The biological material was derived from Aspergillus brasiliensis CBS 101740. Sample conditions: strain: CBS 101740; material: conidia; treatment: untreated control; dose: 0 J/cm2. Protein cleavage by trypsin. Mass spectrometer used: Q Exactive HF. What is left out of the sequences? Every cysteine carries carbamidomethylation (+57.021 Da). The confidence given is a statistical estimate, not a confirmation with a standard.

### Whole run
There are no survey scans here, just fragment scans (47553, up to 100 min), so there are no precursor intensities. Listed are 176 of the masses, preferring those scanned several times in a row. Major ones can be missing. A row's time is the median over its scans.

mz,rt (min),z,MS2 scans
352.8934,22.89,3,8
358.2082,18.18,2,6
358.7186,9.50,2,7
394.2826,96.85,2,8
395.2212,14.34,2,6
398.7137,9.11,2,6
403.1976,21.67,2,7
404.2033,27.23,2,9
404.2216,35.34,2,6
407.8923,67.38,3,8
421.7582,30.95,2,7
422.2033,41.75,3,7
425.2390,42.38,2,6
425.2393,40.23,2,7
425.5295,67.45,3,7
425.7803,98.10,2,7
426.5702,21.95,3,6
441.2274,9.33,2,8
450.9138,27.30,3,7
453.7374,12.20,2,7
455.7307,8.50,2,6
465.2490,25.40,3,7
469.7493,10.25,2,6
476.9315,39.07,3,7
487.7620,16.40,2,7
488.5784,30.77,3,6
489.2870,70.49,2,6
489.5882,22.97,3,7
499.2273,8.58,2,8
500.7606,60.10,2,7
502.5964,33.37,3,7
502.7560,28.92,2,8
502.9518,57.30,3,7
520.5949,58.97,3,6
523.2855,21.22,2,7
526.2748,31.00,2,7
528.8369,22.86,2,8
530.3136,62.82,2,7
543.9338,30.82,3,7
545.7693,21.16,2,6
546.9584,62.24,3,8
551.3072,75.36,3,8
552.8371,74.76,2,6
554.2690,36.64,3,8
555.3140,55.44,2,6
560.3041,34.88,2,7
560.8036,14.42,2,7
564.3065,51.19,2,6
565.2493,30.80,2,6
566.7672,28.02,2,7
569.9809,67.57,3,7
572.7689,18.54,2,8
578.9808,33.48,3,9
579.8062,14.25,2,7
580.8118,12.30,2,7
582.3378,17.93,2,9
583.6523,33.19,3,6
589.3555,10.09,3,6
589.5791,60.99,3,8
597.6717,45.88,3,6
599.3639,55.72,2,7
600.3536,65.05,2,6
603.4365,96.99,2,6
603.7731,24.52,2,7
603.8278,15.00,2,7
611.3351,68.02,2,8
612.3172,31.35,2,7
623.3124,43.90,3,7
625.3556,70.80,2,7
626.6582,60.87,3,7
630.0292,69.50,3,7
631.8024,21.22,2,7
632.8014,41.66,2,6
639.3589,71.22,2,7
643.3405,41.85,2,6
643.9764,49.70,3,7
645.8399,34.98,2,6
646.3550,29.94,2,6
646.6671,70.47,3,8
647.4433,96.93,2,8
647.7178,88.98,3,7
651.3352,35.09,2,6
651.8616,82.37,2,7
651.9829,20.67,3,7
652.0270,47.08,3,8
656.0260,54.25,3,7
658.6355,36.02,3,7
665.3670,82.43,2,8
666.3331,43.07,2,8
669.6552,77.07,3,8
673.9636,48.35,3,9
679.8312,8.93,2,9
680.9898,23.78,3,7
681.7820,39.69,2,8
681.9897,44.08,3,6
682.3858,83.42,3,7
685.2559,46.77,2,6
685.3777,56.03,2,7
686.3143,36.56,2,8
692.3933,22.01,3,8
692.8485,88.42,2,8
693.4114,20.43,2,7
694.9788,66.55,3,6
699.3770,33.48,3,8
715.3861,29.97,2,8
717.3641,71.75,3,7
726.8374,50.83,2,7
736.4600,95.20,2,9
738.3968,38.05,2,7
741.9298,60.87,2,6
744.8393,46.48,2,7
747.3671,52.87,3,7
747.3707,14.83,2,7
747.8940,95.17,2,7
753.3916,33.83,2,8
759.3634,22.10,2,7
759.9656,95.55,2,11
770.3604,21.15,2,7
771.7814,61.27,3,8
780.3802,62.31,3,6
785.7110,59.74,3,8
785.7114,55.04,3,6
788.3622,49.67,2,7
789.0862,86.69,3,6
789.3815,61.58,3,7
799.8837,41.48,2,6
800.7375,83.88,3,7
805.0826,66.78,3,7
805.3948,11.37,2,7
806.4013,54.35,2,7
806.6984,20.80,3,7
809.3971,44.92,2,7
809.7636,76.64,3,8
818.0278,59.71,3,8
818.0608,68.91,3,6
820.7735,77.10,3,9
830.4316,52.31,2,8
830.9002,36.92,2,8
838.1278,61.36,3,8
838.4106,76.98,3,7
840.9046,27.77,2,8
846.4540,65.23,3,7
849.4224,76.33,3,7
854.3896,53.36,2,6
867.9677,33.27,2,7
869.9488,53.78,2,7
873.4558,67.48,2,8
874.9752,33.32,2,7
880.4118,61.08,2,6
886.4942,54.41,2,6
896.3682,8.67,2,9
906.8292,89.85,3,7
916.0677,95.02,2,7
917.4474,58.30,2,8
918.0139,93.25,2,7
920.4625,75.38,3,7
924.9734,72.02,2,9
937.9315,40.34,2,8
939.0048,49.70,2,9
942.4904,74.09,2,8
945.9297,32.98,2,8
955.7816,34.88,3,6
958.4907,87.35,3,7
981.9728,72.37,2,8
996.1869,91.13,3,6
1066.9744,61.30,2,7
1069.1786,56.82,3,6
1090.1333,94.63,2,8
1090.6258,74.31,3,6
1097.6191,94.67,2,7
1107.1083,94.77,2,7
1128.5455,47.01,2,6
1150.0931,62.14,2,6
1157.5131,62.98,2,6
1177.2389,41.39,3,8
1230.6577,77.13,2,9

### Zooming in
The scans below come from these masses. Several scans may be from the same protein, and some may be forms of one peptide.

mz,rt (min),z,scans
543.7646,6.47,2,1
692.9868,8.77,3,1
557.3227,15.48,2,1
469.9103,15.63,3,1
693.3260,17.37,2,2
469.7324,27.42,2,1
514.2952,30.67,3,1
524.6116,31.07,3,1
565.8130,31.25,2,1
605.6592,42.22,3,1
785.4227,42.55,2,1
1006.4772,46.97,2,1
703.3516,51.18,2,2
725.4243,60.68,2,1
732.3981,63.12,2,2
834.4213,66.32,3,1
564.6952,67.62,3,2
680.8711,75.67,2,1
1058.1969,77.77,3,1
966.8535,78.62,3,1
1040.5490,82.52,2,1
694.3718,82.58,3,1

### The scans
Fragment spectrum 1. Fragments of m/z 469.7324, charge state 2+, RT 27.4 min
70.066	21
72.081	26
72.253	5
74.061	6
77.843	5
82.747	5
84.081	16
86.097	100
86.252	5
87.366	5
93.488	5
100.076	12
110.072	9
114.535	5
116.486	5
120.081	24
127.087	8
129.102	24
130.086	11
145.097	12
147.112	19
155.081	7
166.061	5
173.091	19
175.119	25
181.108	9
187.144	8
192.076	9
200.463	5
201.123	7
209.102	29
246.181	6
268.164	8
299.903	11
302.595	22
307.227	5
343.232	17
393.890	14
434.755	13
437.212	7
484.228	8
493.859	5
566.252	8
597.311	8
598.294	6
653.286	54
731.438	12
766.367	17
Ranking: {"ATISEFDR": "secure"}
Annotation:
* 86.097 = Imm-L/I
* 653.286 = y5
* 175.119 = y1
* 120.081 = Imm-F
* 173.091 = b2
* 766.367 = y6
* 145.097 = a2
* 566.252 = y4
* 268.164 = b3-H2O
* 437.212 = y3
* 155.081 = b2-H2O
* 201.123 = int(IS)
* 74.061 = Imm-T
Probably mixed in: AHFQLPVK, 2+, precursor 470.27. Ions: y1 147.112, b2 209.102, y2 246.181, y3 343.232, b4 484.228, b5 597.311, y6 731.438

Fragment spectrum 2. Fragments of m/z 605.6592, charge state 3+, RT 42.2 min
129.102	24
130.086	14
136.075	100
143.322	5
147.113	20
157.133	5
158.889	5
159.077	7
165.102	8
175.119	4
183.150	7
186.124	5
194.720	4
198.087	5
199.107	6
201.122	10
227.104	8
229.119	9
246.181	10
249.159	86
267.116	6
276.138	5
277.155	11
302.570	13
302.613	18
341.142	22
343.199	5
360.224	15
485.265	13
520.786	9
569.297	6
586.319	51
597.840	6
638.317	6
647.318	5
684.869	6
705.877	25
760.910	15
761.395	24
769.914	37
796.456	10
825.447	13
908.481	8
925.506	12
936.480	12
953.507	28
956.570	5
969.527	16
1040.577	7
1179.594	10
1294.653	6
Ranking: {"YIQSEERLPIPENVK": "secure"}
Annotation:
* 136.075 = Imm-Y
* 249.159 = a2
* 586.319 = y5
* 769.914 = y13²⁺
* 705.877 = y12²⁺
* 761.395 = y13-NH3²⁺
* 129.102 = y1-H2O
* 147.113 = y1
* 760.910 = y13-H2O²⁺
* 360.224 = y3
* 130.086 = y1-NH3
* 277.155 = b2
* 246.181 = y2
* 796.456 = y7
* 227.104 = int(PE)
* 569.297 = y5-NH3
* 597.840 = y10²⁺
* 199.107 = int(PE-CO)
* 343.199 = y3-NH3

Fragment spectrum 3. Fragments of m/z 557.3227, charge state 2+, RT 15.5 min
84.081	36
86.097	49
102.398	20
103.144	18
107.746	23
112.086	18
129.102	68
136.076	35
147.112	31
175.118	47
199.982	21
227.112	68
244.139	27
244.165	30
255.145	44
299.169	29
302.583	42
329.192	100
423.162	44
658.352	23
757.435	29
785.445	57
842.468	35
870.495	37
Ranking: {"SRIVTVEGPR": "secure"}
Annotation:
* 329.192 = y3
* 227.112 = b2-NH3
* 785.445 = b7
* 86.097 = Imm-L/I
* 175.118 = y1
* 255.145 = y2-NH3
* 870.495 = y8
* 842.468 = b8
* 244.139 = b2
* 658.352 = y6
* 112.086 = Imm-R-NH3

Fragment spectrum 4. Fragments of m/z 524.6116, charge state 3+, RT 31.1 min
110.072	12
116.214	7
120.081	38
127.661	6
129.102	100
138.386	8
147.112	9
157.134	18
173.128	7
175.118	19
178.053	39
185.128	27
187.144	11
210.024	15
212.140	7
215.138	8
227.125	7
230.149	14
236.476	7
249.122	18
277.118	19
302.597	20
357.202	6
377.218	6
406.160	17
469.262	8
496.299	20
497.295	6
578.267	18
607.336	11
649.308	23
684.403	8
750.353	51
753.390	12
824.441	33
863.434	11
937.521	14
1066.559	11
Ranking: {"TKFEELAEQHIAR": "secure"}
Annotation:
* 120.081 = Imm-F
* 824.441 = y7
* 496.299 = y4
* 175.118 = y1
* 406.160 = int(FEE)
* 230.149 = b2
* 937.521 = y8
* 753.390 = y6
* 110.072 = Imm-H
* 1066.559 = y9
* 607.336 = y5-NH3
* 469.262 = y8²⁺
* 212.140 = b2-H2O
* 377.218 = b3

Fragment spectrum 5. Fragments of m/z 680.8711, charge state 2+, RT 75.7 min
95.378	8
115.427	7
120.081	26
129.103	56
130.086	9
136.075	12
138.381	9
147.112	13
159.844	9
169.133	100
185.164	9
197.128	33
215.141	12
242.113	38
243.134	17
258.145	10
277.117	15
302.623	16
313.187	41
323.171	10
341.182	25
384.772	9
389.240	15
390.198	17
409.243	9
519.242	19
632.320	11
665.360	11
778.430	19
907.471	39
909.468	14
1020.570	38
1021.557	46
Ranking: {"SGPVIELFEIEK": "secure"}
Annotation:
* 129.103 = y1-H2O
* 313.187 = a4
* 907.471 = y7
* 1020.570 = y8
* 242.113 = b3
* 120.081 = Imm-F
* 341.182 = b4
* 778.430 = y6
* 519.242 = int(ELFE)
* 390.198 = int(ELF)
* 389.240 = y3
* 147.112 = y1
* 665.360 = y5
* 323.171 = b4-H2O
* 258.145 = y2-H2O
* 130.086 = y1-NH3

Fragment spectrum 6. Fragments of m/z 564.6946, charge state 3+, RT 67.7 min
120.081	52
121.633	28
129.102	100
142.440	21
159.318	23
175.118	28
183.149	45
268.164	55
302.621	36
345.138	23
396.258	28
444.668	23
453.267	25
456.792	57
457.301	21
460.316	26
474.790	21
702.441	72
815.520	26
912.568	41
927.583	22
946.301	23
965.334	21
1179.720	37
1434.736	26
Ranking: {"ATLVKPGIPLEIVLTK": "probable"}
Annotation:
* 129.102 = y1-H2O
* 702.441 = y6
* 456.792 = y8²⁺
* 268.164 = b3-H2O
* 912.568 = y8
* 1179.720 = y11
* 396.258 = int(KPGI)
* 815.520 = y7
* 460.316 = y4
* 453.267 = int(IPLE)

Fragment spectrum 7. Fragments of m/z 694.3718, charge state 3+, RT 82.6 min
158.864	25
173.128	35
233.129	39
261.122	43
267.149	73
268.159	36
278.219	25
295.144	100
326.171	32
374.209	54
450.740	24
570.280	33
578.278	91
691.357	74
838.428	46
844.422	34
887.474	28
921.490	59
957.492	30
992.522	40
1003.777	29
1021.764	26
Ranking: {"ATIPYIVEGANLFITQDSK as its M+1 isotope": "uncertain"}
Annotation:
* 578.278 = y5
* 691.357 = y6
* 374.209 = int(IPY)
* 838.428 = y7
* 887.474 = b8

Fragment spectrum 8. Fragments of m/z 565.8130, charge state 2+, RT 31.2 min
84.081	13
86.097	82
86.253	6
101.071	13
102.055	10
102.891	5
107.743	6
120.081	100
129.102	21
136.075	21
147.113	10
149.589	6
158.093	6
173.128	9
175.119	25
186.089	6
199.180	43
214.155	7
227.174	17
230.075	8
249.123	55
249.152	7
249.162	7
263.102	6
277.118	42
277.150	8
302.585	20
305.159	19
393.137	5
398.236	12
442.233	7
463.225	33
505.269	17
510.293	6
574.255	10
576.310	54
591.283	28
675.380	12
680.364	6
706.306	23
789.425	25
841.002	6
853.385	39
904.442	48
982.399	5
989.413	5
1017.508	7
Ranking: {"ILDNVAGSSVR": "secure"}
Annotation:
* 86.097 = Imm-L/I
* 576.310 = y6
* 904.442 = y9
* 199.180 = a2
* 175.119 = y1
* 789.425 = y8
* 227.174 = b2
* 505.269 = y5
* 675.380 = y7
* 442.233 = int(LDNV)
* 158.093 = y1-NH3

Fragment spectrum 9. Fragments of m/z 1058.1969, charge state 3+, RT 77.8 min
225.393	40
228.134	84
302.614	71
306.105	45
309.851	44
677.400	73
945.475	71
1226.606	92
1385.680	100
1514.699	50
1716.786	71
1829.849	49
Ranking: {"VQYTEVPIAAGNVISDEPGFYEDGKFGIR as its M+1 isotope": "probable"}
Annotation:
* 1385.680 = y12
* 1226.606 = y23²⁺
* 228.134 = b2
* 677.400 = y6
* 1716.786 = y15
* 1514.699 = y13
* 1829.849 = y16

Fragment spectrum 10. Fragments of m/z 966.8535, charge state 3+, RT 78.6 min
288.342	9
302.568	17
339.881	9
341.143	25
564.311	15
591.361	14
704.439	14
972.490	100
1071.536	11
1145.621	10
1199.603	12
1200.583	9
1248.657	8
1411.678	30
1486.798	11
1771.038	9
Ranking: {"QIVHILPEGSAILNPDQVPLCIDAQR as its M+2 isotope": "uncertain"}
Annotation:
* 972.490 = y8
* 1411.678 = y12
* 341.143 = int(PDQ)
* 564.311 = b11-H2O²⁺
* 591.361 = b5
* 704.439 = b6
* 1199.603 = y10
* 1071.536 = y9
* 1145.621 = b11

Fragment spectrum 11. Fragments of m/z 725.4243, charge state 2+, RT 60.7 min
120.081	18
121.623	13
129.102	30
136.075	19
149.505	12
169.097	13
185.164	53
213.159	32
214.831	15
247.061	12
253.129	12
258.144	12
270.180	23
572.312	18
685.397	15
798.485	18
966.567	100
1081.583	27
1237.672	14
Ranking: {"IVGVDPALITPAGAR": "secure"}
Annotation:
* 966.567 = y10
* 185.164 = a2
* 213.159 = b2
* 1081.583 = y11
* 270.180 = b3
* 572.312 = y6
* 798.485 = y8
* 685.397 = y7
* 1237.672 = y13
* 169.097 = int(PA)

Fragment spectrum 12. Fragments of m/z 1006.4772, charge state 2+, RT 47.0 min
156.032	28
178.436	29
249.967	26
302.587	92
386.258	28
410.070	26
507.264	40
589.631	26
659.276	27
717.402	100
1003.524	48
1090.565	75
Ranking: {"LYGSNDGSQSGAGTPLGFQR": "uncertain"}
Annotation:
* 717.402 = y6
* 1090.565 = y11
* 1003.524 = y10
* 507.264 = y4

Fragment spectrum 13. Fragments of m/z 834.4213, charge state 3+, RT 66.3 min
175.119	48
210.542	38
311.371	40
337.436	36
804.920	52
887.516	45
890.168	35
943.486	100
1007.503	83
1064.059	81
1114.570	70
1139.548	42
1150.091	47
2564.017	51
Ranking: {"SN[+0.9840]ATLEFEAIWREHEQTGLLR": "uncertain", "SNATLEFEAIWREHEQTGLLR as its M+1 isotope": "outside chance"}
Annotation (best match):
* 1007.503 = y16²⁺
* 1064.059 = y17²⁺
* 1114.570 = y18²⁺
* 804.920 = y13²⁺
* 175.119 = y1
* 1150.091 = y19²⁺

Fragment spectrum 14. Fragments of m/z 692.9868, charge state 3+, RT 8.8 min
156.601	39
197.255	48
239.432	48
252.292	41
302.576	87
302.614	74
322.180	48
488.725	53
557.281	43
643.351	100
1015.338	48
Ranking: {"KGGQSSHSGGFASMDPDKQR": "uncertain"}
Annotation:
* 643.351 = y5
* 488.725 = y8²⁺
* 322.180 = y5²⁺

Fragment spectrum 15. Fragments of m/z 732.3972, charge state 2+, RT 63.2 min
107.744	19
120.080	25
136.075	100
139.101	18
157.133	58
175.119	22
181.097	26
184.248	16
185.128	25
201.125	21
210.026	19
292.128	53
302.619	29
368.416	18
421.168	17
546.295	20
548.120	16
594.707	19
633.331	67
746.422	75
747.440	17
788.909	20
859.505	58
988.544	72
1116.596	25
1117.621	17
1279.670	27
Ranking: {"AIYQEIISNAVSR": "secure"}
Annotation:
* 136.075 = Imm-Y
* 746.422 = y7
* 988.544 = y9
* 633.331 = y6
* 157.133 = a2
* 859.505 = y8
* 292.128 = int(YQ)
* 1279.670 = y11
* 185.128 = b2
* 1116.596 = y10
* 175.119 = y1
* 201.125 = int(IS)
* 546.295 = y5

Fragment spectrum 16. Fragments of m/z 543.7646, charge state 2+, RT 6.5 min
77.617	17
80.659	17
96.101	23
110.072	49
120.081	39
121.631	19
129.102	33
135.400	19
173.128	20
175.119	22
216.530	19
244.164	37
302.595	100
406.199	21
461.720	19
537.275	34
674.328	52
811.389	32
Ranking: {"FQHHFASGR": "secure"}
Annotation:
* 674.328 = y6
* 110.072 = Imm-H
* 120.081 = Imm-F
* 537.275 = y5
* 811.389 = y7
* 175.119 = y1
* 406.199 = y7²⁺
* 461.720 = y8-NH3²⁺

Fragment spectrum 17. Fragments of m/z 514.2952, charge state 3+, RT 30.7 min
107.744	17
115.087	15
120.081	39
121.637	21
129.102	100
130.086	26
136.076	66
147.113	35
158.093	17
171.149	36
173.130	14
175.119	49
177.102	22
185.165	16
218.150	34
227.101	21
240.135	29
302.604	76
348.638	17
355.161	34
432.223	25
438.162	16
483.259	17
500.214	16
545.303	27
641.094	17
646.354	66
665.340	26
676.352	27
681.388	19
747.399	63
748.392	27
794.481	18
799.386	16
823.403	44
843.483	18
Ranking: {"VVKPEQLTTLQER": "secure"}
Annotation:
* 646.354 = y5
* 747.399 = y6
* 175.119 = y1
* 171.149 = a2
* 355.161 = int(PEQ)
* 545.303 = y4
* 432.223 = y3
* 681.388 = b6
* 794.481 = b7
* 158.093 = y1-NH3
* 483.259 = int(KPEQ)

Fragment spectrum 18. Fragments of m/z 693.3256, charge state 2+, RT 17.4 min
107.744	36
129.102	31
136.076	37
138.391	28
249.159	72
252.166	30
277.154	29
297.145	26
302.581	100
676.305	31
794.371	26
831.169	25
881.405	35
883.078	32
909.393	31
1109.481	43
Ranking: {"YINNSTPGNSYR": "probable"}
Annotation:
* 249.159 = a2
* 1109.481 = y10
* 136.076 = Imm-Y
* 881.405 = y8
* 676.305 = b6-NH3
* 277.154 = b2
* 794.371 = y7

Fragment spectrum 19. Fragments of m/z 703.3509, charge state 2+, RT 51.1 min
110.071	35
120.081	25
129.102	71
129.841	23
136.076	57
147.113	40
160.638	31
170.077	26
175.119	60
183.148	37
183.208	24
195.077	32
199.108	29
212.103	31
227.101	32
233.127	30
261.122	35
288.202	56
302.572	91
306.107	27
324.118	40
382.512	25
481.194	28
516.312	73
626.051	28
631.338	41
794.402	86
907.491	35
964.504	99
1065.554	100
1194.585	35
Ranking: {"NPETGLYDVEIR": "secure"}
Annotation:
* 1065.554 = y9
* 964.504 = y8
* 794.402 = y6
* 516.312 = y4
* 175.119 = y1
* 136.076 = Imm-Y
* 288.202 = y2
* 631.338 = y5
* 324.118 = b3-NH3
* 907.491 = y7
* 1194.585 = y10
* 195.077 = b2-NH3
* 227.101 = int(PE)
* 212.103 = b2
* 199.108 = int(PE-CO)

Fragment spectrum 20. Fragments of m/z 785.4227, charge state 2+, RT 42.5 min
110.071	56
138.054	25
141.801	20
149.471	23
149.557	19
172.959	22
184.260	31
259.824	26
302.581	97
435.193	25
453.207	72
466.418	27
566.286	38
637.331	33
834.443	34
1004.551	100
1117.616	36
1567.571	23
Ranking: {"DLSHIAVTFGRPEK": "probable"}
Annotation:
* 1004.551 = y9
* 453.207 = b4
* 110.071 = Imm-H
* 566.286 = b5
* 1117.616 = y10
* 834.443 = y7
* 637.331 = b6
* 435.193 = b4-H2O

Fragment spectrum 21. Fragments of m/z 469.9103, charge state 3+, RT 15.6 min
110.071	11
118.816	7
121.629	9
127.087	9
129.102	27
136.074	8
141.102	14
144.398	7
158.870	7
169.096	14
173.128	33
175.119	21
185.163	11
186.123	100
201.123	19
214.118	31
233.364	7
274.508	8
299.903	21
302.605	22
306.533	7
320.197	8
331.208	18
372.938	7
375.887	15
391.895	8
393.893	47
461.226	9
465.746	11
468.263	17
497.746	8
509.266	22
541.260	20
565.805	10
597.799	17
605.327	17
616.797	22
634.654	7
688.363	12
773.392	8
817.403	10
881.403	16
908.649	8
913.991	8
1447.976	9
Ranking: {"NVISIEM[+15.9949]HHGVR": "secure"}
Annotation:
* 186.123 = a2
* 214.118 = b2
* 509.266 = y9-CH4SO²⁺
* 175.119 = y1
* 541.260 = y9²⁺
* 331.208 = y3
* 468.263 = y4
* 597.799 = y10²⁺
* 605.327 = y5
* 881.403 = y7
* 688.363 = y6-CH4SO
* 110.071 = Imm-H
* 465.746 = y8-CH4SO²⁺
* 565.805 = y10-CH4SO²⁺
* 817.403 = y7-CH4SO
* 497.746 = y8²⁺

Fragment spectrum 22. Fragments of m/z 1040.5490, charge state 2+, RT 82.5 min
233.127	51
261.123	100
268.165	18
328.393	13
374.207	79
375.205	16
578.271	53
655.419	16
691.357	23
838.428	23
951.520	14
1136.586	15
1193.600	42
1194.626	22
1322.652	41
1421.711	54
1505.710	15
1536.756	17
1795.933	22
Ranking: {"ATIPYIVEGANLFITQDSK": "probable"}
Annotation:
* 261.123 = int(PY)
* 374.207 = int(IPY)
* 1421.711 = y13
* 578.271 = y5
* 233.127 = int(PY-CO)
* 1193.600 = y11
* 1322.652 = y12
* 838.428 = y7
* 691.357 = y6
* 268.165 = b3-H2O
* 1136.586 = y10
* 951.520 = y8

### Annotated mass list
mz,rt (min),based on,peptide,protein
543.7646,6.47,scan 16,FQHHFASGR,NAD-specific glutamate dehydrogenase (A0A1L9UUL6)
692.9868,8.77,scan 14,KGGQSSHSGGFASMDPDKQR (uncertain),"Conidiation-specific protein 10 (A0A1L9USE4), if the peptide is right"
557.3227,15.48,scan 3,SRIVTVEGPR,Large ribosomal subunit protein uL6 alpha-beta domain-containing protein (A0A1L9UQW2)
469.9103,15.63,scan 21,NVISIEM[+15.9949]HHGVR,Large ribosomal subunit protein uL6 alpha-beta domain-containing protein (A0A1L9UQW2)
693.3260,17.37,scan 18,YINNSTPGNSYR,NAD-specific glutamate dehydrogenase (A0A1L9UUL6)
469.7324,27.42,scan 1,ATISEFDR,NAD-specific glutamate dehydrogenase (A0A1L9UUL6)
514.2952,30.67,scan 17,VVKPEQLTTLQER,Uncharacterized protein (A0A1L9URW7)
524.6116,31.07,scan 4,TKFEELAEQHIAR,Uncharacterized protein (A0A1L9URW7)
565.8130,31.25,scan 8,ILDNVAGSSVR,NAD-specific glutamate dehydrogenase (A0A1L9UUL6)
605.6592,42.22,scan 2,YIQSEERLPIPENVK,Large ribosomal subunit protein uL6 alpha-beta domain-containing protein (A0A1L9UQW2)
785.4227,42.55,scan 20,DLSHIAVTFGRPEK,Large ribosomal subunit protein uL6 alpha-beta domain-containing protein (A0A1L9UQW2)
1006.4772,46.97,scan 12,LYGSNDGSQSGAGTPLGFQR (uncertain),"NAD-specific glutamate dehydrogenase (A0A1L9UUL6), if the peptide is right"
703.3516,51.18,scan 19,NPETGLYDVEIR,Large ribosomal subunit protein uL6 alpha-beta domain-containing protein (A0A1L9UQW2)
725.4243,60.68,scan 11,IVGVDPALITPAGAR,Probable Xaa-Pro aminopeptidase P (A0A1L9UA78)
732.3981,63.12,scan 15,AIYQEIISNAVSR,NAD-specific glutamate dehydrogenase (A0A1L9UUL6)
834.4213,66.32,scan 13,SN[+0.9840]ATLEFEAIWREHEQTGLLR (uncertain),NAD-specific glutamate dehydrogenase (A0A1L9UUL6)
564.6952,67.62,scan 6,ATLVKPGIPLEIVLTK,Uncharacterized protein (A0A1L9URW7)
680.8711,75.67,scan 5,SGPVIELFEIEK,NAD-specific glutamate dehydrogenase (A0A1L9UUL6)
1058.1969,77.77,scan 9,VQYTEVPIAAGNVISDEPGFYEDGKFGIR as its M+1 isotope,Probable Xaa-Pro aminopeptidase P (A0A1L9UA78)
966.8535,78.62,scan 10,QIVHILPEGSAILNPDQVPLCIDAQR as its M+2 isotope (uncertain),"Nuclear envelope pore membrane protein (A0A1L9V362), if the peptide is right"
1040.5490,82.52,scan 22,ATIPYIVEGANLFITQDSK,NAD-specific glutamate dehydrogenase (A0A1L9UUL6)
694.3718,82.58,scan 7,ATIPYIVEGANLFITQDSK as its M+1 isotope (uncertain),"NAD-specific glutamate dehydrogenase (A0A1L9UUL6), if the peptide is right"

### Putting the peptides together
- Scans 1, 5, 8, 13, 15, 16, 18 and 22: 8 peptides of NAD-specific glutamate dehydrogenase (ASPBRDRAFT_51188, A0A1L9UUL6). These scans cover residues 55-65, 208-219, 277-301, 390-398, 814-821, 891-909 and 977-997 of its 1107 residues. Scans 7 and 12 may belong here too.
- Scans 2, 3, 19, 20 and 21: 5 peptides of Large ribosomal subunit protein uL6 alpha-beta domain-containing protein (ASPBRDRAFT_41871, A0A1L9UQW2). These scans cover residues 3-17, 22-31, 37-62 and 106-117 of its 192 residues.
- Scans 4, 6 and 17: 3 peptides of Uncharacterized protein (ASPBRDRAFT_146199, A0A1L9URW7). These scans cover residues 55-70, 384-396 and 732-744 of its 1000 residues.
- Scans 9 and 11: 2 peptides of Probable Xaa-Pro aminopeptidase P (ASPBRDRAFT_57915, A0A1L9UA78). These scans cover residues 111-125 and 502-530 of its 1769 residues.